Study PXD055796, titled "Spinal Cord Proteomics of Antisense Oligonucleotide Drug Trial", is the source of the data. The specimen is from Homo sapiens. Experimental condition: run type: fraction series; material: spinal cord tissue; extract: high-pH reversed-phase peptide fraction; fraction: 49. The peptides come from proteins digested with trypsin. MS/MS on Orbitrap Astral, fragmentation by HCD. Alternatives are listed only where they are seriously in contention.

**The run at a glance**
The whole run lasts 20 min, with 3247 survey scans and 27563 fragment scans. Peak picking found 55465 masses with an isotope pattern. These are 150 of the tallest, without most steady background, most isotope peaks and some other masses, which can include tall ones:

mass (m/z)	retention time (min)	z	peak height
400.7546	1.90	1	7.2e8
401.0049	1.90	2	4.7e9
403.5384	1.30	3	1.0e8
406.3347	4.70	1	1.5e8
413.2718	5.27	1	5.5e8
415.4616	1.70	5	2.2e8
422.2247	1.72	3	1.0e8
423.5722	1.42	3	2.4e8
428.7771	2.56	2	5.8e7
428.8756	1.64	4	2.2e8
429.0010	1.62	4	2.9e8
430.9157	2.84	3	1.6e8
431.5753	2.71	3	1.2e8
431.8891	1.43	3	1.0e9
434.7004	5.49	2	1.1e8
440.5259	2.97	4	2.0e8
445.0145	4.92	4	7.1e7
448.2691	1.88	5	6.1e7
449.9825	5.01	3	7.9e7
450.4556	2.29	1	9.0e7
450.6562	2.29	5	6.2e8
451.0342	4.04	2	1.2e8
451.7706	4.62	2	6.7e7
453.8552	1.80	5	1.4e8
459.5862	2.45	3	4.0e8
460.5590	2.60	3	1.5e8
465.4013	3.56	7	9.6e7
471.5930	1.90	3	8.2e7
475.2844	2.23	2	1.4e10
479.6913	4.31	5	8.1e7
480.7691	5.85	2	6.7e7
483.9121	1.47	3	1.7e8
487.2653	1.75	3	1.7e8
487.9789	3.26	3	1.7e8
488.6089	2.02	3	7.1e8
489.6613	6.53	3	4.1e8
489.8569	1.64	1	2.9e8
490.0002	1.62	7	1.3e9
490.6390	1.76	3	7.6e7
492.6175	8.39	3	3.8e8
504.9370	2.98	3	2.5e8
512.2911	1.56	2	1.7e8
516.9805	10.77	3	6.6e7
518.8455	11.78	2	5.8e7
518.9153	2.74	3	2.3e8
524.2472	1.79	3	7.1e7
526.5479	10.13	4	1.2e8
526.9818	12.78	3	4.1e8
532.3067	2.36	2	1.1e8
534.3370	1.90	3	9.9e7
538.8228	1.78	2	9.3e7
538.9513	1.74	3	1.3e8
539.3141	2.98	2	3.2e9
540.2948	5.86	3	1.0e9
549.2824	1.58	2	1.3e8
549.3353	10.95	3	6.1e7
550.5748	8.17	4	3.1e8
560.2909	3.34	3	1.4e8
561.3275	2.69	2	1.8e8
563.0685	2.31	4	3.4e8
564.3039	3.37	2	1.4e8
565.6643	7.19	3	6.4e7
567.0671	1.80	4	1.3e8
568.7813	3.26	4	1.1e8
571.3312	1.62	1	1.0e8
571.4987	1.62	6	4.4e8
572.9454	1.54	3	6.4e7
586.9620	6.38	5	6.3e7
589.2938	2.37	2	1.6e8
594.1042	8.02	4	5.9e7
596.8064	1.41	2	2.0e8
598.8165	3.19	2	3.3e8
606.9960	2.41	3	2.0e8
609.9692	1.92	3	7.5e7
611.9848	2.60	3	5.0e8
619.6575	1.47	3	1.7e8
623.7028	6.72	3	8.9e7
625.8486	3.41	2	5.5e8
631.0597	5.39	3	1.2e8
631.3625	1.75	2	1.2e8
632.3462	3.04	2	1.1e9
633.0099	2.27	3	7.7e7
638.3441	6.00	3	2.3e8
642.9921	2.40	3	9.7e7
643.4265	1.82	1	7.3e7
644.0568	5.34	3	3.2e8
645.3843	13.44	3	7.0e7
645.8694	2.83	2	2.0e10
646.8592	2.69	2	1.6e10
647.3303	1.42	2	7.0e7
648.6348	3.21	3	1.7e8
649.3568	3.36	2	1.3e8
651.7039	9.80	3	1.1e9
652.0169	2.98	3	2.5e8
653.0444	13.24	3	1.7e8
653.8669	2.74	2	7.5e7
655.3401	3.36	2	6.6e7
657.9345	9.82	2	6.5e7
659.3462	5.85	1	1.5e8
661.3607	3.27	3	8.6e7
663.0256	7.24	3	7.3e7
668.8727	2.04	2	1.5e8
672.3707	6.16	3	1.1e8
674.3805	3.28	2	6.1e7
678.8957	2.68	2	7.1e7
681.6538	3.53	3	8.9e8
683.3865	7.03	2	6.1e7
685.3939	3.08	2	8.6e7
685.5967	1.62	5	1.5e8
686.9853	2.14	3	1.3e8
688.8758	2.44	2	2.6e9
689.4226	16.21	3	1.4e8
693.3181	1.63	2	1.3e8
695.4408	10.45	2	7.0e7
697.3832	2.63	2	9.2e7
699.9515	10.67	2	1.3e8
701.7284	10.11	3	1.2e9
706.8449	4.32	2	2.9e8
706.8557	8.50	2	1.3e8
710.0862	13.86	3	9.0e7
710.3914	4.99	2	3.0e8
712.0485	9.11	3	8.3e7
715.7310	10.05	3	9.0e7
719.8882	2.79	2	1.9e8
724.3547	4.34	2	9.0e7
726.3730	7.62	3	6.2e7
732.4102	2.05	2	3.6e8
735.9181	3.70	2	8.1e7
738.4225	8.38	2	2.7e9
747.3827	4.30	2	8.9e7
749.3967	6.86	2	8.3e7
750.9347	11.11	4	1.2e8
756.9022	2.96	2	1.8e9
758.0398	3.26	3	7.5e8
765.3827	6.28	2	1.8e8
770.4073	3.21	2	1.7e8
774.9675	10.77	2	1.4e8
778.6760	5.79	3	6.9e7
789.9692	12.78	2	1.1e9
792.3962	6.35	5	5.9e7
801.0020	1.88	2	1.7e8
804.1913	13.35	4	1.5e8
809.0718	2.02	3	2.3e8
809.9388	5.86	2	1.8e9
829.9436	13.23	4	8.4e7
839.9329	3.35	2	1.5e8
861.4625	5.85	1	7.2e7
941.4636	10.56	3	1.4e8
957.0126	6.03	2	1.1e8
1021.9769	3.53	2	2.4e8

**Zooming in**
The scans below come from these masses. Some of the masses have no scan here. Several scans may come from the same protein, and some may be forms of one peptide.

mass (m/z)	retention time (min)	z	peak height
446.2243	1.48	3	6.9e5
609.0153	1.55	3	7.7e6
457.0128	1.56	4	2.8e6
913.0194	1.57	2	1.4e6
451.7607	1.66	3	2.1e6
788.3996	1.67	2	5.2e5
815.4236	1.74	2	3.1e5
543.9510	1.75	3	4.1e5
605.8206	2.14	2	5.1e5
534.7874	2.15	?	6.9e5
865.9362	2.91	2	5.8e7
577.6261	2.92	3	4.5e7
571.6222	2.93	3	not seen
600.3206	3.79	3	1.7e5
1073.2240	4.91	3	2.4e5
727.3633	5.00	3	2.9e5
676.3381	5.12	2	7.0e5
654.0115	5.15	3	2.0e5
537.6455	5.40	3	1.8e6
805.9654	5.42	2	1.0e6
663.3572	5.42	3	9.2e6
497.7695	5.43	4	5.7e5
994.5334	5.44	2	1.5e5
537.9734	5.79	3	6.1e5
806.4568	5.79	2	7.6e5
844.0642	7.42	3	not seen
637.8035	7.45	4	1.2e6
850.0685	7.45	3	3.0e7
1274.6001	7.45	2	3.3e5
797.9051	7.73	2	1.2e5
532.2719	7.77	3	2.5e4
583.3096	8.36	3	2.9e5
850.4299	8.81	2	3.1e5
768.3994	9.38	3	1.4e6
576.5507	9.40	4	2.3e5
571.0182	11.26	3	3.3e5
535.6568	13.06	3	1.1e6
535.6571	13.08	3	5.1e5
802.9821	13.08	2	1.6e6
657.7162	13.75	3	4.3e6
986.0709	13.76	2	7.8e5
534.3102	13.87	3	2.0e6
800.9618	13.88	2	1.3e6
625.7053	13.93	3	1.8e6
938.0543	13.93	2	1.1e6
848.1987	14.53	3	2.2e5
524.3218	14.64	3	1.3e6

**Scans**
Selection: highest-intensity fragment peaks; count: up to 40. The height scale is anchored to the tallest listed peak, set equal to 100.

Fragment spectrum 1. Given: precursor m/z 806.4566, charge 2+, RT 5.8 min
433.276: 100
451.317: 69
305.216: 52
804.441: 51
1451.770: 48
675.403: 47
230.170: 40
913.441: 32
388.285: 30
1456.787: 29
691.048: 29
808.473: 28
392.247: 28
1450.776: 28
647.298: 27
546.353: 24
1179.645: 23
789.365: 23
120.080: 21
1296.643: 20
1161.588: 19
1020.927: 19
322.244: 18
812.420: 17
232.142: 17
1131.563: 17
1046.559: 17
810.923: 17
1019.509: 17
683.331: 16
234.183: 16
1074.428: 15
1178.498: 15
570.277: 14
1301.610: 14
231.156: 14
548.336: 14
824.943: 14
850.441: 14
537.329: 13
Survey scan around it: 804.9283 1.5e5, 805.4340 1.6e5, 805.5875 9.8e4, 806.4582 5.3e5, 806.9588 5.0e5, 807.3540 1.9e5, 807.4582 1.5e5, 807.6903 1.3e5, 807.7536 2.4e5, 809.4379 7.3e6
Suggested sequence: (tmtpro)-QLQ(deam)ELEDK(tmtpro)
How sure: confident
Protein: Neurofilament light polypeptide (NEFL, P07196)
Assignments: {"b1": 433.276, "y1": 451.317, "cleaved tag": 305.216, "b4": 804.441, "b3": 675.403, "y4": 808.473, "b2": 546.353, "y7": 1179.645, "b7": 1161.588, "b6": 1046.559, "y2-H2O": 548.336}

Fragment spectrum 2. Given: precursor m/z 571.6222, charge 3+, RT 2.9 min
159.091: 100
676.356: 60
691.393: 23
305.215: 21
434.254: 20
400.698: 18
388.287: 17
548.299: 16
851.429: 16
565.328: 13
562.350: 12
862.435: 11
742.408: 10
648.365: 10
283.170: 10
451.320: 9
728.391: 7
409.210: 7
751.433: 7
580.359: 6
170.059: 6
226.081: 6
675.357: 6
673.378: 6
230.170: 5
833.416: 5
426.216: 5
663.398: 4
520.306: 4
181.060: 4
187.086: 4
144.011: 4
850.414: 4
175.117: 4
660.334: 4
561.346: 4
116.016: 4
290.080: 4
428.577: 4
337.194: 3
Suggested sequence: (tmtpro)-ENQWC(cam)E(-h2o)EK(tmtpro)
How sure: leaning
Runners-up: (tmtpro)-ENQWC(cam)EE(-h2o)K(tmtpro) (doubtful)
Positional isomers that this scan does not fully resolve.
Protein: S-phase kinase-associated protein 1 (SKP1, P63208)
Assignments (top candidate): {"immonium W": 159.091, "b3": 676.356, "y3": 691.393, "cleaved tag": 305.215, "b1": 434.254, "b2": 548.299, "y4": 851.429, "y2-H2O": 562.350, "b4": 862.435, "a3": 648.365, "y1": 451.320, "y2": 580.359, "y3-H2O": 673.378, "y4-H2O": 833.416, "y4²⁺": 426.216, "a2": 520.306, "y3-H2O²⁺": 337.194}

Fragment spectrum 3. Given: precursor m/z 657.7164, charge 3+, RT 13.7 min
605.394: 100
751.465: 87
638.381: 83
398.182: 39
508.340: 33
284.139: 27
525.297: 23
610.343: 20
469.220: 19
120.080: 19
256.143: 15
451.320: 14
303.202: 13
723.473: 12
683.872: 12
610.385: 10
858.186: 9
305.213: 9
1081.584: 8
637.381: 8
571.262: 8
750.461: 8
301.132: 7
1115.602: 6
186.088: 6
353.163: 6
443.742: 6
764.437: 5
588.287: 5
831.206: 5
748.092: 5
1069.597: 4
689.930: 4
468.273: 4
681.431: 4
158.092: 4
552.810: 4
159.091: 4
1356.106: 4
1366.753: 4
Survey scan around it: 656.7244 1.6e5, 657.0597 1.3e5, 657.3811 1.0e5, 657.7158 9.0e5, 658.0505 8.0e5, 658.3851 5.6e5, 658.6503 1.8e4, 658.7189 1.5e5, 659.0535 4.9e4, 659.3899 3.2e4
Suggested sequence: (tmtpro)-YGIIPWNAFPGK(tmtpro)
How sure: confident
Protein: Neuronal membrane glycoprotein M6-b (GPM6B, Q13491)
Assignments: {"y3": 605.394, "b4": 751.465, "b3": 638.381, "internal PWN": 398.182, "y2": 508.340, "internal PW": 284.139, "b2": 525.297, "internal PWNA": 469.220, "immonium F": 120.080, "internal PW-CO": 256.143, "y1": 451.320, "y3²⁺": 303.202, "a4": 723.473, "a3": 610.385, "cleaved tag": 305.213, "internal WN": 301.132, "internal NA": 186.088, "b1": 468.273, "internal NA-CO": 158.092, "immonium W": 159.091, "b9": 1366.753}

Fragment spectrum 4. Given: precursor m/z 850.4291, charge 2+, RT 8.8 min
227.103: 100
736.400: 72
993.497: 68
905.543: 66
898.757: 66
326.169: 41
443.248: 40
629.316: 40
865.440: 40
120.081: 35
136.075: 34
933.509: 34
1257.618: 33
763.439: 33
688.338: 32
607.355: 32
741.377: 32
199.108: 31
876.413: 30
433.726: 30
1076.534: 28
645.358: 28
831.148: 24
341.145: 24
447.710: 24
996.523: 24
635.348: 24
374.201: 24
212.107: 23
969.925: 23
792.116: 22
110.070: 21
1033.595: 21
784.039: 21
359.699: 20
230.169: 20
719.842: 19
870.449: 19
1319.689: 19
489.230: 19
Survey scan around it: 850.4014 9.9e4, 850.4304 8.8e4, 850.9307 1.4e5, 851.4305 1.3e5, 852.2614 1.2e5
Suggested sequence: (tmtpro)-GC(cam)LTEQTYPEVV
How sure: leaning
Protein: Serine/threonine-protein phosphatase 2A 56 kDa regulatory subunit epsilon isoform (PPP2R5E, Q16537), if the peptide is right
Assignments: {"b4": 736.400, "b6": 993.497, "internal PEV": 326.169, "y4": 443.248, "b5": 865.440, "immonium Y": 136.075, "b8": 1257.618, "a3": 607.355, "b7-H2O": 1076.534, "b3": 635.348, "internal YPEV": 489.230}

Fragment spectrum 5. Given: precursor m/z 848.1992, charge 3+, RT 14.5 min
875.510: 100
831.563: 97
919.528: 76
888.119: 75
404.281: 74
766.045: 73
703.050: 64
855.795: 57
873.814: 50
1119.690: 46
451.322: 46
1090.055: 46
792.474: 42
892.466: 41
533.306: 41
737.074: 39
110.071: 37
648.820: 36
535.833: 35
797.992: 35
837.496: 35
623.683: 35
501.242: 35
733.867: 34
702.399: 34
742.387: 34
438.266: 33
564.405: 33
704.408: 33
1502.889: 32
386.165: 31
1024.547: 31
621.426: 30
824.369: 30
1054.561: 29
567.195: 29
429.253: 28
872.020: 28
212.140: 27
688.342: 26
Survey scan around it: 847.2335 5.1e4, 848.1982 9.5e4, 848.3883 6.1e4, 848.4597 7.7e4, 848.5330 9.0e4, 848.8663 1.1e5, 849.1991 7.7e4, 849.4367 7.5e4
Suggested sequence: (tmtpro)-VLSSTTLLPRQ(deam)PLPLGIK(tmtpro)
How sure: leaning
Protein: Paralemmin-1 (PALM, O75781), if the peptide is right
Assignments: {"b6-H2O": 875.510, "y5": 831.563, "b1": 404.281, "b8": 1119.690, "y1": 451.322, "b5": 792.474, "y2": 564.405, "y3": 621.426}

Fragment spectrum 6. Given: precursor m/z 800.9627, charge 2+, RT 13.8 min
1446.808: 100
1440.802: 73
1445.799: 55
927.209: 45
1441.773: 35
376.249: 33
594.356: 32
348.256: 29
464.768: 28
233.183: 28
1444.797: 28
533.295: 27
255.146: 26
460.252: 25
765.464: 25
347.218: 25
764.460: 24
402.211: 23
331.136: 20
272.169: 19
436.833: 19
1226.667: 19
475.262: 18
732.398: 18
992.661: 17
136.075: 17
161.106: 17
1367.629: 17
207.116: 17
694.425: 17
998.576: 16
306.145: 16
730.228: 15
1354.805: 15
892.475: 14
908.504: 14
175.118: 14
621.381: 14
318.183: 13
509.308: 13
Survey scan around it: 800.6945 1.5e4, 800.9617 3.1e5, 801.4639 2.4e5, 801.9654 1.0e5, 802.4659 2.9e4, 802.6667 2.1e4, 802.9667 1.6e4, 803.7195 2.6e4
Suggested sequence: (tmtpro)-AAFVAYALAFPR
How sure: confident
Protein: Nicotinate phosphoribosyltransferase (NAPRT, Q6XQN6)
Assignments: {"b1": 376.249, "b3": 594.356, "a1": 348.256, "y2-NH3": 255.146, "b5": 764.460, "y3-NH3": 402.211, "y2": 272.169, "immonium Y": 136.075, "b7": 998.576, "internal AYA": 306.145, "y8": 908.504, "y1": 175.118, "internal AFV": 318.183}

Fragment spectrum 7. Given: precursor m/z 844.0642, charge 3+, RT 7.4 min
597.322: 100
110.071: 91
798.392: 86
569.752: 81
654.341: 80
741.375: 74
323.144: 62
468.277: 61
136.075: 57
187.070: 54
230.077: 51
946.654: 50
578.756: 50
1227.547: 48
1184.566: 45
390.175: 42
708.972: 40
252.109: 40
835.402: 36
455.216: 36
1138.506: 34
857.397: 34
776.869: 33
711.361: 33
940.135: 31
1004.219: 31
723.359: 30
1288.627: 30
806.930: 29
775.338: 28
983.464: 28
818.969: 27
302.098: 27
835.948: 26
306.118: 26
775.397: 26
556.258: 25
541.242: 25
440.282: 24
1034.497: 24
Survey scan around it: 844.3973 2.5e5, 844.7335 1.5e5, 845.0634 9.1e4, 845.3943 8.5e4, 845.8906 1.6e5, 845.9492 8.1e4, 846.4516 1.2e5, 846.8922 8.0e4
Suggested sequence: unknown

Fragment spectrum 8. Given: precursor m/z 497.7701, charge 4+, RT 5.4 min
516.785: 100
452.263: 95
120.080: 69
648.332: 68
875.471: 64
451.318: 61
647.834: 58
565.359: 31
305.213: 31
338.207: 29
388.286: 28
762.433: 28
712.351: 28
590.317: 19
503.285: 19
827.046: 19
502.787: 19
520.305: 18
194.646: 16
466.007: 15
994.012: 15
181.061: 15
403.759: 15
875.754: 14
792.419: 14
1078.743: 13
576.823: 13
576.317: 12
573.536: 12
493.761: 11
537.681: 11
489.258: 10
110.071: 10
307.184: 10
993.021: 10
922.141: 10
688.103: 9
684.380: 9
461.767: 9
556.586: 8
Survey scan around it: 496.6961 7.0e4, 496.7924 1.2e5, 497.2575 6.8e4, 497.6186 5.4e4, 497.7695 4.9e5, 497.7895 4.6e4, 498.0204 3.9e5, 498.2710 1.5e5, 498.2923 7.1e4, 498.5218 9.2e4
Suggested sequence: (tmtpro)-RVDIDEFDENK(tmtpro)
How sure: confident
Protein: Actin-related protein 2/3 complex subunit 5-like protein (ARPC5L, Q9BPX5)
Assignments: {"b6²⁺": 516.785, "b5²⁺": 452.263, "immonium F": 120.080, "b8²⁺+i": 648.332, "y1": 451.318, "b8²⁺": 647.834, "y2": 565.359, "cleaved tag": 305.213, "b3²⁺": 338.207, "b9²⁺": 712.351, "b7²⁺": 590.317}

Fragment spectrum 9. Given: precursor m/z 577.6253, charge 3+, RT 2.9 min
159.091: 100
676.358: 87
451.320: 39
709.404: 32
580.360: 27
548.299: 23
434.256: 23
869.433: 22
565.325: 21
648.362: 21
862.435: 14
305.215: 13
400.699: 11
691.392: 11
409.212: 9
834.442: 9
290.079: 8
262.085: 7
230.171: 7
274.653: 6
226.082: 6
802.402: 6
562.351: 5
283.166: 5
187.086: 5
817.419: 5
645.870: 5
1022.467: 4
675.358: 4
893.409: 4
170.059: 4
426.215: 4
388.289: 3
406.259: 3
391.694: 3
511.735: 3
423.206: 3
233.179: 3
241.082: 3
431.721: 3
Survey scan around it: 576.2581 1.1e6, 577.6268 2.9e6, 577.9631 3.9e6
Suggested sequence: (tmtpro)-ENQWC(cam)EEK(tmtpro)
How sure: confident
Protein: S-phase kinase-associated protein 1 (SKP1, P63208)
Assignments: {"immonium W": 159.091, "b3": 676.358, "y1": 451.320, "y3": 709.404, "y2": 580.360, "b2": 548.299, "b1": 434.256, "y4": 869.433, "a3": 648.362, "b4": 862.435, "cleaved tag": 305.215, "y3-H2O": 691.392, "a4": 834.442, "internal C(cam)E": 290.079, "internal C(cam)E-CO": 262.085, "y2-H2O": 562.351, "b5": 1022.467, "y4-H2O²⁺": 426.215, "a1": 406.259}

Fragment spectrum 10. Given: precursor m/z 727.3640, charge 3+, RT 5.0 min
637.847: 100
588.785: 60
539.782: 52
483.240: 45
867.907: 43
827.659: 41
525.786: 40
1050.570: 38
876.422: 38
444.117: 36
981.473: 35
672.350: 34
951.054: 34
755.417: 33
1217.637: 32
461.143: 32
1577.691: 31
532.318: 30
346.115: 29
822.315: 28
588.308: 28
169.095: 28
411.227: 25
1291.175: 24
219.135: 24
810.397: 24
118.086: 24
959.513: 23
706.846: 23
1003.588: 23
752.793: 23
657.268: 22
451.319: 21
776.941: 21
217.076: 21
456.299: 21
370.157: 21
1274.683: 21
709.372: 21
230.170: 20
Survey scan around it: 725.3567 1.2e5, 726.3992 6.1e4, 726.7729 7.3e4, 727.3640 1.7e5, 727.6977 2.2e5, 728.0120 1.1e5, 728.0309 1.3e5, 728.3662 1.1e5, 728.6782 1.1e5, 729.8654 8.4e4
Suggested sequence: (tmtpro)-RQEC(cam)SIPVC(cam)GQDQVTV
How sure: confident
Protein: Prothrombin (F2, P00734)
Assignments: {"b8²⁺": 637.847, "b6²⁺": 539.782, "b5²⁺": 483.240, "b12²⁺": 867.907, "b14²⁺": 981.473, "internal C(cam)GQD": 461.143, "internal C(cam)GQ": 346.115, "b7²⁺": 588.308, "y2": 219.135, "b11²⁺": 810.397, "y1": 118.086, "b8": 1274.683}

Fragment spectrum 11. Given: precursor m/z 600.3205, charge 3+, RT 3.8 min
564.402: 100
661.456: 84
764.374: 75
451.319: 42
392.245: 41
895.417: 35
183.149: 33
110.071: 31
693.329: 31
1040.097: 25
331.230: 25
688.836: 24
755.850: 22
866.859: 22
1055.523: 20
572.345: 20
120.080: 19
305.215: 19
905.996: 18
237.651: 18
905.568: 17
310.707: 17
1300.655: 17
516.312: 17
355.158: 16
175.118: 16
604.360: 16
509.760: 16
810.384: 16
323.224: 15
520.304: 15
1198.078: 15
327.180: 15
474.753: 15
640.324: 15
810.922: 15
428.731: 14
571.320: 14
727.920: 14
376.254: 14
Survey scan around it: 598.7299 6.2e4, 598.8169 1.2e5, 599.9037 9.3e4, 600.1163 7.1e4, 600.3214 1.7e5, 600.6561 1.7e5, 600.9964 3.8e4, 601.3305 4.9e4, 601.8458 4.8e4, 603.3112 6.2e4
Suggested sequence: (tmtpro)-SQEDMNEPLK(tmtpro)
How sure: confident
Protein: CLIP-associating protein 2 (CLASP2, O75122)
Assignments: {"y2": 564.402, "y3": 661.456, "b4": 764.374, "y1": 451.319, "b1": 392.245, "b5": 895.417, "y3²⁺": 331.230, "cleaved tag": 305.215, "b2": 520.304, "y8²⁺": 640.324}

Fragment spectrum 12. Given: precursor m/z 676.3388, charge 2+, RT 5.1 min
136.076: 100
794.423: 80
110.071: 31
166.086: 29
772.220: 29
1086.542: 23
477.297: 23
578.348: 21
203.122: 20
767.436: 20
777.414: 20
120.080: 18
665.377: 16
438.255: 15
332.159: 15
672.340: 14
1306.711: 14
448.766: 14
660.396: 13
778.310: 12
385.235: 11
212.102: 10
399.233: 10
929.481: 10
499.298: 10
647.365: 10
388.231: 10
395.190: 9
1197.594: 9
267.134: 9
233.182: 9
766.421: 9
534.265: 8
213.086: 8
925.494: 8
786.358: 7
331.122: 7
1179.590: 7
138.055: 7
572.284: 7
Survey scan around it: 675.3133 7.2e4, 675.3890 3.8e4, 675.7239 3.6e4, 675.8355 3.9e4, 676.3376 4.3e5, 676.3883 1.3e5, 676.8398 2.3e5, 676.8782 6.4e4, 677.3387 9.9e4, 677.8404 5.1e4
Suggested sequence: (tmtpro)-TATSEYQTF
How sure: confident
Protein: Prothrombin (F2, P00734)
Assignments: {"immonium Y": 136.076, "b5": 794.423, "y1": 166.086, "b2": 477.297, "b3": 578.348, "immonium F": 120.080, "b4": 665.377, "b4-H2O": 647.365, "y3": 395.190, "y2": 267.134, "a5": 766.421}

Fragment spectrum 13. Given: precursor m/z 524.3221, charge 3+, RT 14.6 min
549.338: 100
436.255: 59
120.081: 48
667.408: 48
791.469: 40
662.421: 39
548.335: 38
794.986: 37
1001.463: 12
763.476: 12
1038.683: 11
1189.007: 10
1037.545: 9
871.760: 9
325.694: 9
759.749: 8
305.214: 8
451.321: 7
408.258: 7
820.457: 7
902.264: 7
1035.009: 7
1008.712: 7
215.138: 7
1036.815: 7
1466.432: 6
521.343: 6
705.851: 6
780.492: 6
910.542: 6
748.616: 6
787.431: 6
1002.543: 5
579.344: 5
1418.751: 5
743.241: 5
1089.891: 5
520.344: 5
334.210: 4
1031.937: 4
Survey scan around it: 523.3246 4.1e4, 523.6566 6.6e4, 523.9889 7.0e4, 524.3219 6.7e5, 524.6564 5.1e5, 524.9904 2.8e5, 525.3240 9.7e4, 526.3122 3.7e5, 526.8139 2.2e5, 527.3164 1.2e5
Suggested sequence: (tmtpro)-MILELFS(-h2o)K(tmtpro)
How sure: fairly confident
Protein: Glutathione S-transferase omega-1 (GSTO1, P78417)
Assignments: {"b2": 549.338, "b1": 436.255, "immonium F": 120.081, "y3": 667.408, "b4": 791.469, "b3": 662.421, "y4-NH3": 763.476, "y3-NH3²⁺": 325.694, "cleaved tag": 305.214, "y1": 451.321, "a1": 408.258, "a2": 521.343, "y4": 780.492, "y2": 520.344, "y3²⁺": 334.210}

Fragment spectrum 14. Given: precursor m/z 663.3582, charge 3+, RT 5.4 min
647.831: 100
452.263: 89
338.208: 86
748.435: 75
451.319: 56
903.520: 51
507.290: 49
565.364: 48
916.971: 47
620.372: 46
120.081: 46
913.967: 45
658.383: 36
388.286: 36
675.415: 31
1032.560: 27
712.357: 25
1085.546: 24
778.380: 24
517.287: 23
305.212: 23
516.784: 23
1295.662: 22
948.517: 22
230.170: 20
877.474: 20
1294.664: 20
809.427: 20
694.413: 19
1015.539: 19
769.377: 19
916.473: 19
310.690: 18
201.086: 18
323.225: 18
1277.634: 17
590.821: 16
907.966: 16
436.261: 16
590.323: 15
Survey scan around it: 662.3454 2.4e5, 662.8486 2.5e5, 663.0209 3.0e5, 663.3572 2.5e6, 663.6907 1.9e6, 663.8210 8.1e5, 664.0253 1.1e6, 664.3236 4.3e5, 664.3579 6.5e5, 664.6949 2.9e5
Same neutral mass as scan 8, in a different charge state and at about the same time. Shared peaks include scan 8's b3²⁺, b5²⁺, b6²⁺, b7²⁺, b8²⁺, b9²⁺, y1 and y2.
Suggested sequence: (tmtpro)-RVDIDEFDENK(tmtpro)
How sure: confident
Protein: Actin-related protein 2/3 complex subunit 5-like protein (ARPC5L, Q9BPX5)
Assignments: {"b8²⁺": 647.831, "b5²⁺": 452.263, "b3²⁺": 338.208, "y1": 451.319, "b5": 903.520, "y2": 565.364, "immonium F": 120.081, "b3-NH3": 658.383, "b3": 675.415, "b6": 1032.560, "b9²⁺": 712.357, "y6": 1085.546, "b6²⁺+i": 517.287, "cleaved tag": 305.212, "b6²⁺": 516.784, "y8-H2O": 1295.662, "b8": 1294.664, "y4": 809.427, "y3": 694.413, "b6-NH3": 1015.539, "b10²⁺": 769.377, "b8-NH3": 1277.634, "b7²⁺+i": 590.821, "b7²⁺": 590.323}

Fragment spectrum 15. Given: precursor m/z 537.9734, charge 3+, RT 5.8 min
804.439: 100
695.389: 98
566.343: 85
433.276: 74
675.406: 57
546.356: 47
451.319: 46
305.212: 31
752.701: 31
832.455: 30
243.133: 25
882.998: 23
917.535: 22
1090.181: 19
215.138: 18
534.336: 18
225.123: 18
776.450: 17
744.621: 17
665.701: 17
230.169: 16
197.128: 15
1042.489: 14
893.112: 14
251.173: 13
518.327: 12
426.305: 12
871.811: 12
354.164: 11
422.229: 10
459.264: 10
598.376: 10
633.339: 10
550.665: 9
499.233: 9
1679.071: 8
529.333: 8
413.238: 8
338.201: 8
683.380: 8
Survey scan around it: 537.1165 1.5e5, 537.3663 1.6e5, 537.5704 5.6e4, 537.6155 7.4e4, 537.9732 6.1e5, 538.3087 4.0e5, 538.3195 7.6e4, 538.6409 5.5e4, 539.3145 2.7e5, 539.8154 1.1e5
The same neutral mass as scan 1, in a different charge state and at about the same time. The peaks in common include that scan's b1, b2, b3, b4 and y1.
Suggested sequence: (tmtpro)-QLQ(deam)ELEDK(tmtpro)
How sure: confident
Protein: Neurofilament light polypeptide (NEFL, P07196)
Assignments: {"b4": 804.439, "y3": 695.389, "y2": 566.343, "b1": 433.276, "b3": 675.406, "b2": 546.356, "y1": 451.319, "cleaved tag": 305.212, "internal LQ(deam)": 243.133, "b5": 917.535, "internal LQ(deam)-CO": 215.138, "a4": 776.450, "b2-NH3": 529.333}

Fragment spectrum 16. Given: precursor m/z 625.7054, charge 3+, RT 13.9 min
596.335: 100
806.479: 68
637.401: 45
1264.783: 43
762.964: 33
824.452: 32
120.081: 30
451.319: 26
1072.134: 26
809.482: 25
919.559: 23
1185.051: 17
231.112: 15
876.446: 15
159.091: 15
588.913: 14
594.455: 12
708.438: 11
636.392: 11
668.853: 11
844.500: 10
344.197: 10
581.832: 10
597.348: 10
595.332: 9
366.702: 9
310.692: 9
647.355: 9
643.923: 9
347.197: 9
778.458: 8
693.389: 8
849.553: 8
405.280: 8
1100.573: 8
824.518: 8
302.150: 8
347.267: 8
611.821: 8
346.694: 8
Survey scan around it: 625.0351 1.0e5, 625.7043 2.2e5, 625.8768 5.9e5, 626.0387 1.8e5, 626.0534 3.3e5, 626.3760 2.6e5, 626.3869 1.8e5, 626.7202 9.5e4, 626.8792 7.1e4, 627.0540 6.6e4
Suggested sequence: (tmtpro)-GAYPIIFTAWK(tmtpro)
How sure: confident
Protein: Armadillo repeat-containing protein 6 (ARMC6, Q6NXE6)
Assignments: {"b3": 596.335, "b5": 806.479, "y2": 637.401, "immonium F": 120.081, "y1": 451.319, "y4": 809.482, "b6": 919.559, "immonium W": 159.091, "y3": 708.438, "y2-NH3²⁺": 310.692, "b4": 693.389, "a2": 405.280}

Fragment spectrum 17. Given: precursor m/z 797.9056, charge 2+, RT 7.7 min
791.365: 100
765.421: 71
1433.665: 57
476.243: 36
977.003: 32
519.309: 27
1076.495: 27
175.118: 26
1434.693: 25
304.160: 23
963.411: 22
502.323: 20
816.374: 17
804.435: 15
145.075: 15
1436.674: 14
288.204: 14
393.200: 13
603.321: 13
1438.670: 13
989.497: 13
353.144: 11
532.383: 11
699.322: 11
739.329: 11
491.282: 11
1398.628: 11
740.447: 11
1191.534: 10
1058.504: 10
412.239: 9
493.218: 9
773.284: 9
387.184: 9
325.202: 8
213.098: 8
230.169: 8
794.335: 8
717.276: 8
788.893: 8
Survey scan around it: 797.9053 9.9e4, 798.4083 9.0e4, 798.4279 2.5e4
Suggested sequence: (tmtpro)-VDLGDWEATER
How sure: confident
Protein: L-xylulose reductase (DCXR, Q7Z4W1)
Assignments: {"y6": 791.365, "y4": 476.243, "b2": 519.309, "y9": 1076.495, "y1": 175.118, "y2": 304.160, "y8": 963.411, "b5": 804.435, "y10": 1191.534, "y6-H2O²⁺": 387.184, "prec-H2O²⁺": 788.893}

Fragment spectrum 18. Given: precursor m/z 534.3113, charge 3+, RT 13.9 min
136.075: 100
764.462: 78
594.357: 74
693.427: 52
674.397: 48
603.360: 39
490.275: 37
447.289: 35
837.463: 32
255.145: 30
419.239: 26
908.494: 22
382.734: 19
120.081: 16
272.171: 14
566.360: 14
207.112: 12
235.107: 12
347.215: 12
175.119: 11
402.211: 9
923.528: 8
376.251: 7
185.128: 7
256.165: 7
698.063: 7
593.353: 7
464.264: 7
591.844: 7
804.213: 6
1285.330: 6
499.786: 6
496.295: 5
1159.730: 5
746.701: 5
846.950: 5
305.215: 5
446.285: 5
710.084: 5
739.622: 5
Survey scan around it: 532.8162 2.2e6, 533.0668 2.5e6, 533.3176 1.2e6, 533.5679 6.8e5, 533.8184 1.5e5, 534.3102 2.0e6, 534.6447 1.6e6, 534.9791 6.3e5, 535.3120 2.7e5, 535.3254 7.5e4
Same neutral mass as scan 6, in a different charge state and at about the same time. The peaks in common include that scan's b1, b3, b5, y1, y2 and y8.
Suggested sequence: (tmtpro)-AAFVAYALAFPR
How sure: confident
Protein: Nicotinate phosphoribosyltransferase (NAPRT, Q6XQN6)
Assignments: {"immonium Y": 136.075, "b5": 764.462, "b3": 594.357, "b4": 693.427, "y6": 674.397, "y5": 603.360, "y4": 490.275, "b2": 447.289, "y7": 837.463, "y2-NH3": 255.145, "y3": 419.239, "y8": 908.494, "immonium F": 120.081, "y2": 272.171, "a3": 566.360, "internal AY-CO": 207.112, "internal AY": 235.107, "y1": 175.119, "y3-NH3": 402.211, "b1": 376.251, "internal AL": 185.128, "internal ALA": 256.165, "cleaved tag": 305.215}

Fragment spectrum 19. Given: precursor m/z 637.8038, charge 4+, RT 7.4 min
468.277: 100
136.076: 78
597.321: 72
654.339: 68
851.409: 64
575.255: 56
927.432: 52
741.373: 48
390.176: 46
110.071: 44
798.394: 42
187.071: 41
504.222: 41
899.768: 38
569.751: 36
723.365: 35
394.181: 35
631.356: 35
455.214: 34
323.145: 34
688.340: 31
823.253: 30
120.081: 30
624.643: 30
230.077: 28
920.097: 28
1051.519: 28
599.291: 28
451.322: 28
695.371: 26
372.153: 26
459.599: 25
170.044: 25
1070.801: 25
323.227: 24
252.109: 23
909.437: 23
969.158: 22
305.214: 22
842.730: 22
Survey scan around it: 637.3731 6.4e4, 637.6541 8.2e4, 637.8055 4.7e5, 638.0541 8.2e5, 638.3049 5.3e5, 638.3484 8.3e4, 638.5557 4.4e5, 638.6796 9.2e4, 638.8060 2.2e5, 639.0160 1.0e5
Suggested sequence: (tmtpro)-YEGSGEDGGAAAQSLYIANHAY
How sure: confident
Protein: Fructose-bisphosphate aldolase C (ALDOC, P09972)
Assignments: {"b1": 468.277, "immonium Y": 136.076, "b2": 597.321, "b3": 654.339, "y7": 851.409, "y5": 575.255, "b6": 927.432, "b4": 741.373, "y3": 390.176, "immonium H": 110.071, "b5": 798.394, "internal EG": 187.071, "y4": 504.222, "b4-H2O": 723.365, "internal ANHA": 394.181, "internal ANH": 323.145, "y6": 688.340, "internal DGG": 230.077, "y9": 1051.519, "internal NH": 252.109, "cleaved tag": 305.214}

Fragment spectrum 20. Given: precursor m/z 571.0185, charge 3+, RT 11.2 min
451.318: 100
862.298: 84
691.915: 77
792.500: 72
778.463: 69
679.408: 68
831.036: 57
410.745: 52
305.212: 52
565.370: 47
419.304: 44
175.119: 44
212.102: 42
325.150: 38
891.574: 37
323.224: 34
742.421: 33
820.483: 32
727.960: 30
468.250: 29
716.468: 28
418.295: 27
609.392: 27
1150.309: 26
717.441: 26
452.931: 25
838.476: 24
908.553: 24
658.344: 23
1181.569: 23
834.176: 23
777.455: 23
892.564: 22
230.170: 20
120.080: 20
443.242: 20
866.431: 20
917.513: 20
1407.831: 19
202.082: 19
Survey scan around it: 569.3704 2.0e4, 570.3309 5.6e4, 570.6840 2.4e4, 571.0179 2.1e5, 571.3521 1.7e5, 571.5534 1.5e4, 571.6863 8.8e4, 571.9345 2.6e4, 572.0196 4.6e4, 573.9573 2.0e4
Suggested sequence: (tmtpro)-LFNLVPNSAK(tmtpro)
How sure: confident
Protein: CLIP-associating protein 2 (CLASP2, O75122)
Assignments: {"y1": 451.318, "b4": 792.500, "b3": 679.408, "y5²⁺": 410.745, "cleaved tag": 305.212, "b2": 565.370, "b5": 891.574, "y5": 820.483, "b1": 418.295, "y3": 609.392, "immonium F": 120.080}

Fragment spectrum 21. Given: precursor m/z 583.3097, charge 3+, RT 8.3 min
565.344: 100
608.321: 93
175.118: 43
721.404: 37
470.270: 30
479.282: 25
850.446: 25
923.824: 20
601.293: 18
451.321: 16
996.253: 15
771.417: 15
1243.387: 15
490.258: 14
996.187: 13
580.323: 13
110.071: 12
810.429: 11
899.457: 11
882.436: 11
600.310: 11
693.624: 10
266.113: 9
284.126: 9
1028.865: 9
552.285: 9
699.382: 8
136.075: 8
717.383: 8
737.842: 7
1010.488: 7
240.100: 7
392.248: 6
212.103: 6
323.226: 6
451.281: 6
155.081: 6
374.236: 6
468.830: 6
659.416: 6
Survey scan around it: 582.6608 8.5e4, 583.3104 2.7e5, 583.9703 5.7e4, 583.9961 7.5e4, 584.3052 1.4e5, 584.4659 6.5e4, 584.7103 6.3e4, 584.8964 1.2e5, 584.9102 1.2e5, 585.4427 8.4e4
Suggested sequence: unassigned

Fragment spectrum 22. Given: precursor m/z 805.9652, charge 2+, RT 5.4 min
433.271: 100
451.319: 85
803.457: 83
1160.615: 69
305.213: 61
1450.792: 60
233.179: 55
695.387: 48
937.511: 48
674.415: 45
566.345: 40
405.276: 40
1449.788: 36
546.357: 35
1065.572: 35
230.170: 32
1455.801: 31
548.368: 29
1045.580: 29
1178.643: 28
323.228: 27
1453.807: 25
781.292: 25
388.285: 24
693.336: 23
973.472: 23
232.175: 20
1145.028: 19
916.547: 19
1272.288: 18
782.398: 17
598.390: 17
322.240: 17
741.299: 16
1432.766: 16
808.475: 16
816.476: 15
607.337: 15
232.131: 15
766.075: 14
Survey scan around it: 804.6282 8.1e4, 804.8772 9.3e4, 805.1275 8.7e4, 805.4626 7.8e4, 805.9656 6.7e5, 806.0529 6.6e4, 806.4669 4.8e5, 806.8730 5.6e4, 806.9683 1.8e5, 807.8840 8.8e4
Relative to scan 15, this peptide measures about 0.98 Da lighter. The peaks in common include that scan's b1, b2, y1, y2 and y3. Moved by the same mass: that scan's b3 to 674.415, b4 to 803.457, b5 to 916.547.
Suggested sequence: (tmtpro)-QLQELEDK(tmtpro)
How sure: confident
Protein: Neurofilament light polypeptide (NEFL, P07196)
Assignments: {"b1": 433.271, "y1": 451.319, "b4": 803.457, "b7": 1160.615, "cleaved tag": 305.213, "y3": 695.387, "y5": 937.511, "b3": 674.415, "y2": 566.345, "a1": 405.276, "b2": 546.357, "y6": 1065.572, "b6": 1045.580, "y7": 1178.643, "b5": 916.547, "y4": 808.475}

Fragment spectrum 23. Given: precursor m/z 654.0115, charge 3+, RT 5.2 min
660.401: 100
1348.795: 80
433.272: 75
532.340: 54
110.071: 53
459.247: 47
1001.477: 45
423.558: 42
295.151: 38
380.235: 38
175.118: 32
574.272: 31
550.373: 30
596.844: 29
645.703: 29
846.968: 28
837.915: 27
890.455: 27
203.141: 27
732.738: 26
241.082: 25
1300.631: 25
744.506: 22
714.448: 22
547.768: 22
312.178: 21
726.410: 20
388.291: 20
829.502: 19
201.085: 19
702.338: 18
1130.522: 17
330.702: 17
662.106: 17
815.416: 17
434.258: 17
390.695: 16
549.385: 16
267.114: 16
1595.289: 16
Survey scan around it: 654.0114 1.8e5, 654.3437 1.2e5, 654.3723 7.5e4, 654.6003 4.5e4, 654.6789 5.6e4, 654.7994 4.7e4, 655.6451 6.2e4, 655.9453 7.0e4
Suggested sequence: (tmtpro)-QVQVAEEGLQDFHR
How sure: confident
Protein: N-terminal EF-hand calcium-binding protein 3 (NECAB3, Q96P71)
Assignments: {"b3": 660.401, "b1": 433.272, "b2": 532.340, "immonium H": 110.071, "y3": 459.247, "y8": 1001.477, "y2-NH3": 295.151, "y1": 175.118, "y4": 574.272, "y11": 1300.631, "y2": 312.178, "internal AE": 201.085, "y5": 702.338, "y9": 1130.522, "y6": 815.416}

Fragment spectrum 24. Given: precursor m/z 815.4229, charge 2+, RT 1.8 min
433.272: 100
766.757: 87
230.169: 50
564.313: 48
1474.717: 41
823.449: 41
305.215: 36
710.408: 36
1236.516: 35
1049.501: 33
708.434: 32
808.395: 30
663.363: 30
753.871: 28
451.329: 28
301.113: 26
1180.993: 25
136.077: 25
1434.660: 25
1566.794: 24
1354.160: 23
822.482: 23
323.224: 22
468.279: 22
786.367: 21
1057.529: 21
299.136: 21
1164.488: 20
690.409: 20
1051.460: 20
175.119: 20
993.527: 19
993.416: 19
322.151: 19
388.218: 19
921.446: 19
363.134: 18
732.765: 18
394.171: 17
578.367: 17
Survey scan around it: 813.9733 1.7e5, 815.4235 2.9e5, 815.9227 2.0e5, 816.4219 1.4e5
Suggested sequence: (tmtpro)-QMQDDEQK(tmtpro)
How sure: confident
Protein: Paralemmin-1 (PALM, O75781)
Assignments: {"b1": 433.272, "b2": 564.313, "y4": 823.449, "cleaved tag": 305.215, "y6-NH3": 1049.501, "y3": 708.434, "y1": 451.329, "y3-H2O": 690.409, "b6": 1051.460, "y5-NH3": 921.446}

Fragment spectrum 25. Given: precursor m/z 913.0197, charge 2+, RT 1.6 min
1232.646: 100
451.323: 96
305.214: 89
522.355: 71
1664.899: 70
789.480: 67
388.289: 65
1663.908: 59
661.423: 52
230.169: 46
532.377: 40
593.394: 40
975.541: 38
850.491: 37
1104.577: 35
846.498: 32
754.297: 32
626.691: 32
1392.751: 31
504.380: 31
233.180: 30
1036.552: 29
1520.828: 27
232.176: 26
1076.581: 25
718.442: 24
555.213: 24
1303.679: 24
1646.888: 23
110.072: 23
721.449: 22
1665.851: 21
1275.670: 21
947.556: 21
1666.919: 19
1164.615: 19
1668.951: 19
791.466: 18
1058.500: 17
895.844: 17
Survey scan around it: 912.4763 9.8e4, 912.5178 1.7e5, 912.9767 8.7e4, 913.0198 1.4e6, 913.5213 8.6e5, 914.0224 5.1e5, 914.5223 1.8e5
Suggested sequence: K(tmtpro)VEGAGEEQAAK(tmtpro)
How sure: confident
Protein: Neurofilament light polypeptide (NEFL, P07196)
Assignments: {"b9": 1232.646, "y1": 451.323, "cleaved tag": 305.214, "y2": 522.355, "b5": 789.480, "b3": 661.423, "b2": 532.377, "y3": 593.394, "b7": 975.541, "y5": 850.491, "b8": 1104.577, "b6": 846.498, "y11": 1392.751, "a2": 504.380, "y7": 1036.552, "b4": 718.442, "b10": 1303.679, "y4": 721.449, "y10-H2O": 1275.670, "y9": 1164.615}

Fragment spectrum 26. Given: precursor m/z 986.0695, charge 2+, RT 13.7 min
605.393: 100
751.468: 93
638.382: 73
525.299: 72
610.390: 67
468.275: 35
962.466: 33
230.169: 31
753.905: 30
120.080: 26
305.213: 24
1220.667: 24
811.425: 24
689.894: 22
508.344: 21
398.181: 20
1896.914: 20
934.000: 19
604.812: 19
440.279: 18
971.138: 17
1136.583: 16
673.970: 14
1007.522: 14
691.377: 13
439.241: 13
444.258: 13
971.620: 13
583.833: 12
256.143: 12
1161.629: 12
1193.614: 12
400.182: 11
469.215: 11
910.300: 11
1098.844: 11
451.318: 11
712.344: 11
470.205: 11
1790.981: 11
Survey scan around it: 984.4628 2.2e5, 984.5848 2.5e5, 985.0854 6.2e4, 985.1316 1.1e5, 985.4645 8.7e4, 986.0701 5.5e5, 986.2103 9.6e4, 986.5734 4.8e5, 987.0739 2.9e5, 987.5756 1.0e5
The same neutral mass as scan 3, in a different charge state and at about the same time. Recurring here: scan 3's b1, b2, b3, b4, y1, y2 and y3.
Suggested sequence: (tmtpro)-YGIIPWNAFPGK(tmtpro)
How sure: confident
Protein: Neuronal membrane glycoprotein M6-b (GPM6B, Q13491)
Assignments: {"y3": 605.393, "b4": 751.468, "b3": 638.382, "b2": 525.299, "a3": 610.390, "b1": 468.275, "immonium F": 120.080, "cleaved tag": 305.213, "y8": 1220.667, "y2": 508.344, "internal PWN": 398.181, "a1": 440.279, "internal PWNA": 469.215, "y1": 451.318}

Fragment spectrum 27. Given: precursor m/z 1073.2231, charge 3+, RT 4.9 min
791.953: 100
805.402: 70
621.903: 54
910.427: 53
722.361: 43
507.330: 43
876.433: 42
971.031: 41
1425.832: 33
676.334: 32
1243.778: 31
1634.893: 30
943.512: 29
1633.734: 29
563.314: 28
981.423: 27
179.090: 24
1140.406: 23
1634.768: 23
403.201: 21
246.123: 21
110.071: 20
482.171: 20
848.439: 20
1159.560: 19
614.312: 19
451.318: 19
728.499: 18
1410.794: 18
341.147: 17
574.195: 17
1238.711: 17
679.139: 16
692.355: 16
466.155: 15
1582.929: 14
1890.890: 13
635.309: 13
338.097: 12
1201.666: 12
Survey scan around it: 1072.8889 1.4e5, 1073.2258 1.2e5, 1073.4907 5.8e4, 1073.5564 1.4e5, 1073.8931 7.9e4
Suggested sequence: (tmtpro)-EENQAGPEATTSDPQDLDMK(tmtpro)K(tmtpro) with an M+1 precursor
How sure: fairly confident
Protein: Paralemmin-1 (PALM, O75781)
Assignments: {"y8²⁺": 791.953, "b4": 805.402, "y5²⁺": 621.903, "b5": 876.433, "y11²⁺": 943.512, "b13": 1634.768, "a5": 848.439, "b8": 1159.560, "y1": 451.318, "internal DPQ": 341.147, "y8": 1582.929}

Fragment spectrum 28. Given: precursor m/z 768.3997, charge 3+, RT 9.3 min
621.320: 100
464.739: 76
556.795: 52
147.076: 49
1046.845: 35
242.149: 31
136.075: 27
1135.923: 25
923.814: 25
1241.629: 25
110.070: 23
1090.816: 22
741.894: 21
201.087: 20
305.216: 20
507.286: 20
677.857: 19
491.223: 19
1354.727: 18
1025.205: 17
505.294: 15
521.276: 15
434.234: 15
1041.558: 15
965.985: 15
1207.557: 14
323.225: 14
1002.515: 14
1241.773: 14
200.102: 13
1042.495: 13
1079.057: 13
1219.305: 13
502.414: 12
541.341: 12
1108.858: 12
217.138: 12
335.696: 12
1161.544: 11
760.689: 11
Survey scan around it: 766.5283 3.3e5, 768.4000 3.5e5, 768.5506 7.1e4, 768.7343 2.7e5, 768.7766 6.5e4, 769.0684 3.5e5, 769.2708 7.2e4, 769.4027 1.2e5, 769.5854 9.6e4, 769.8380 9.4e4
Suggested sequence: (tmtpro)-VHEEEIAELQAQIQYAQ
How sure: confident
Protein: Neurofilament light polypeptide (NEFL, P07196)
Assignments: {"b8²⁺": 621.320, "b5²⁺": 464.739, "b7²⁺": 556.795, "y1": 147.076, "internal LQ": 242.149, "immonium Y": 136.075, "b8": 1241.629, "immonium H": 110.070, "b10²⁺": 741.894, "y2-NH3": 201.087, "cleaved tag": 305.216, "b9²⁺": 677.857, "y4-H2O": 491.223, "b9": 1354.727, "b6²⁺": 521.276, "b6": 1041.558, "y2-H2O": 200.102, "b16²⁺": 1079.057, "b2": 541.341, "b3²⁺": 335.696}

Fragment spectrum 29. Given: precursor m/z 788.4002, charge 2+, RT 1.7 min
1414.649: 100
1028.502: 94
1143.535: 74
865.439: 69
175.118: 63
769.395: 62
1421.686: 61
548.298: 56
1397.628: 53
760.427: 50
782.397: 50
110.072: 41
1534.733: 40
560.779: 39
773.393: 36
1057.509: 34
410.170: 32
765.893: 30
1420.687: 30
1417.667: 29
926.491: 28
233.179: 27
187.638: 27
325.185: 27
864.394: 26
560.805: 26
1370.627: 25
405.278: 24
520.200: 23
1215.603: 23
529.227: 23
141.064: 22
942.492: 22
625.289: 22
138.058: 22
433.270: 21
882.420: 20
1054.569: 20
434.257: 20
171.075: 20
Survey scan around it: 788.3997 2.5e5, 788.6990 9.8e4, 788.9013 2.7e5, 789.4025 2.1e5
Suggested sequence: (tmtpro)-QDYASTSASVSR
How sure: confident
Protein: SLAIN motif-containing protein 1 (SLAIN1, Q8ND83)
Assignments: {"y10": 1028.502, "y11": 1143.535, "y9": 865.439, "y1": 175.118, "b2": 548.298, "b4": 782.397, "b7": 1057.509, "a1": 405.278, "b1": 433.270}

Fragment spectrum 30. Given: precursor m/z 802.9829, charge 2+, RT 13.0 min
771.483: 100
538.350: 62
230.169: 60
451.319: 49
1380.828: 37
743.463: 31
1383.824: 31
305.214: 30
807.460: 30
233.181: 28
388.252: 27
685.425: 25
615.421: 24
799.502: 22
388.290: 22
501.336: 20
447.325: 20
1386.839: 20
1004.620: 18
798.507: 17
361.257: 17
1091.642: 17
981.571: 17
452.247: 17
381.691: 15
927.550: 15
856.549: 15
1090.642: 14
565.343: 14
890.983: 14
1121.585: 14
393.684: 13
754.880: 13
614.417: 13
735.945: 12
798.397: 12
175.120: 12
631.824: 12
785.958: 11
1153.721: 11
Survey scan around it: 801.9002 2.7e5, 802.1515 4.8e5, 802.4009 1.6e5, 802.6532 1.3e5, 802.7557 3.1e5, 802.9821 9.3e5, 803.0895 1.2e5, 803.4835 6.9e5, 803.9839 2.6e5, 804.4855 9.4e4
Suggested sequence: (tmtpro)-M(ox)ILELFSK(tmtpro)
How sure: confident
Protein: Glutathione S-transferase omega-1 (GSTO1, P78417)
Assignments: {"y2": 538.350, "y1": 451.319, "b4-CH4SO": 743.463, "cleaved tag": 305.214, "b4": 807.460, "y3": 685.425, "b2-CH4SO": 501.336, "y4": 798.507, "b1": 452.247, "y5": 927.550, "b5-CH4SO": 856.549, "b2": 565.343, "b3-CH4SO": 614.417, "y7": 1153.721}

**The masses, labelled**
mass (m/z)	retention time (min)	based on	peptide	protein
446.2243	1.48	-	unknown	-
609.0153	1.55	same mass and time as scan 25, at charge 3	K(tmtpro)VEGAGEEQAAK(tmtpro)	NEFL
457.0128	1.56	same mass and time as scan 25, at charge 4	K(tmtpro)VEGAGEEQAAK(tmtpro)	NEFL
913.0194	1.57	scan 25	K(tmtpro)VEGAGEEQAAK(tmtpro)	NEFL
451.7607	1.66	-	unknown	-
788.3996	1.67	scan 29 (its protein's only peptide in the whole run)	(tmtpro)-QDYASTSASVSR	SLAIN1 (rests on one peptide)
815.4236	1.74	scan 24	(tmtpro)-QMQDDEQK(tmtpro)	PALM
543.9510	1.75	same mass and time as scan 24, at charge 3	(tmtpro)-QMQDDEQK(tmtpro)	PALM
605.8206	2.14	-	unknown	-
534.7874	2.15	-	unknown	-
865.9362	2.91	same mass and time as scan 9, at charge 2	(tmtpro)-ENQWC(cam)EEK(tmtpro)	SKP1
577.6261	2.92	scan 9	(tmtpro)-ENQWC(cam)EEK(tmtpro)	SKP1
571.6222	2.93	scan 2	(tmtpro)-ENQWC(cam)E(-h2o)EK(tmtpro) (site uncertain)	SKP1
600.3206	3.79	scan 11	(tmtpro)-SQEDMNEPLK(tmtpro)	CLASP2
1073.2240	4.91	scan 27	(tmtpro)-EENQAGPEATTSDPQDLDMK(tmtpro)K(tmtpro) with an M+1 precursor	PALM
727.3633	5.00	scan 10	(tmtpro)-RQEC(cam)SIPVC(cam)GQDQVTV	F2
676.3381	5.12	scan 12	(tmtpro)-TATSEYQTF	F2
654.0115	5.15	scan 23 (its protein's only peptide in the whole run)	(tmtpro)-QVQVAEEGLQDFHR	NECAB3 (rests on one peptide)
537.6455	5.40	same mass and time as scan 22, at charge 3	(tmtpro)-QLQELEDK(tmtpro)	NEFL
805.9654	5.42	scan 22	(tmtpro)-QLQELEDK(tmtpro)	NEFL
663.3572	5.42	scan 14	(tmtpro)-RVDIDEFDENK(tmtpro)	ARPC5L
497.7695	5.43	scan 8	(tmtpro)-RVDIDEFDENK(tmtpro)	ARPC5L
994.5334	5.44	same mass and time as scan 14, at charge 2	(tmtpro)-RVDIDEFDENK(tmtpro)	ARPC5L
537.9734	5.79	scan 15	(tmtpro)-QLQ(deam)ELEDK(tmtpro)	NEFL
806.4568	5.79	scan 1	(tmtpro)-QLQ(deam)ELEDK(tmtpro)	NEFL
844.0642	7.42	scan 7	unknown	-
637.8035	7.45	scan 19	(tmtpro)-YEGSGEDGGAAAQSLYIANHAY	ALDOC
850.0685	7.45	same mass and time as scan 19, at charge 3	(tmtpro)-YEGSGEDGGAAAQSLYIANHAY	ALDOC
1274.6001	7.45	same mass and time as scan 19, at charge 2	(tmtpro)-YEGSGEDGGAAAQSLYIANHAY	ALDOC
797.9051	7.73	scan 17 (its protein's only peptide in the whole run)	(tmtpro)-VDLGDWEATER	DCXR (rests on one peptide)
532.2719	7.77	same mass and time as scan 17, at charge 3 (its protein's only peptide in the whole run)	(tmtpro)-VDLGDWEATER	DCXR (rests on one peptide)
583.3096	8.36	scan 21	unknown	-
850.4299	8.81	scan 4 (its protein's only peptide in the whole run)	(tmtpro)-GC(cam)LTEQTYPEVV (uncertain)	PPP2R5E, if the peptide is right (rests on one peptide)
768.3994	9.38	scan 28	(tmtpro)-VHEEEIAELQAQIQYAQ	NEFL
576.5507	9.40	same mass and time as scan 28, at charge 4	(tmtpro)-VHEEEIAELQAQIQYAQ	NEFL
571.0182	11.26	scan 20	(tmtpro)-LFNLVPNSAK(tmtpro)	CLASP2
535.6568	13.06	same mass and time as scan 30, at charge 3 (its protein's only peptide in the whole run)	(tmtpro)-M(ox)ILELFSK(tmtpro)	GSTO1 (rests on one peptide)
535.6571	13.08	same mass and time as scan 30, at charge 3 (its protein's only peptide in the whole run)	(tmtpro)-M(ox)ILELFSK(tmtpro)	GSTO1 (rests on one peptide)
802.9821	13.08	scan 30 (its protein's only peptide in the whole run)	(tmtpro)-M(ox)ILELFSK(tmtpro)	GSTO1 (rests on one peptide)
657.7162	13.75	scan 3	(tmtpro)-YGIIPWNAFPGK(tmtpro)	GPM6B
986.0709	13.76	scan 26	(tmtpro)-YGIIPWNAFPGK(tmtpro)	GPM6B
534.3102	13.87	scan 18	(tmtpro)-AAFVAYALAFPR	NAPRT
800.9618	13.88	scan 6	(tmtpro)-AAFVAYALAFPR	NAPRT
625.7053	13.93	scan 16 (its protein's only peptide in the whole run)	(tmtpro)-GAYPIIFTAWK(tmtpro)	ARMC6 (rests on one peptide)
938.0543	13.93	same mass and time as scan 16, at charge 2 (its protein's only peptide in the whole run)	(tmtpro)-GAYPIIFTAWK(tmtpro)	ARMC6 (rests on one peptide)
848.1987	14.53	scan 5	(tmtpro)-VLSSTTLLPRQ(deam)PLPLGIK(tmtpro) (uncertain)	PALM, if the peptide is right
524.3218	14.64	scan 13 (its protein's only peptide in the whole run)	(tmtpro)-MILELFS(-h2o)K(tmtpro)	GSTO1 (rests on one peptide)

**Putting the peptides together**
- Scans 1, 15, 22, 25 and 28: 3 peptides of Neurofilament light polypeptide (NEFL, P07196). These scans cover residues 226-242, 332-339 and 529-540 of its 543 residues.
- Scans 10 and 12: 2 peptides of Prothrombin (F2, P00734). These scans cover residues 178-193 and 315-323 of its 622 residues.
- Scans 11 and 20: 2 peptides of CLIP-associating protein 2 (CLASP2, O75122). These scans cover residues 182-191 and 955-964 of its 1294 residues.
- Scans 24 and 27: 2 peptides of Paralemmin-1 (PALM, O75781). These scans cover residues 73-80 and 358-378 of its 387 residues. Scan 5 may belong here too.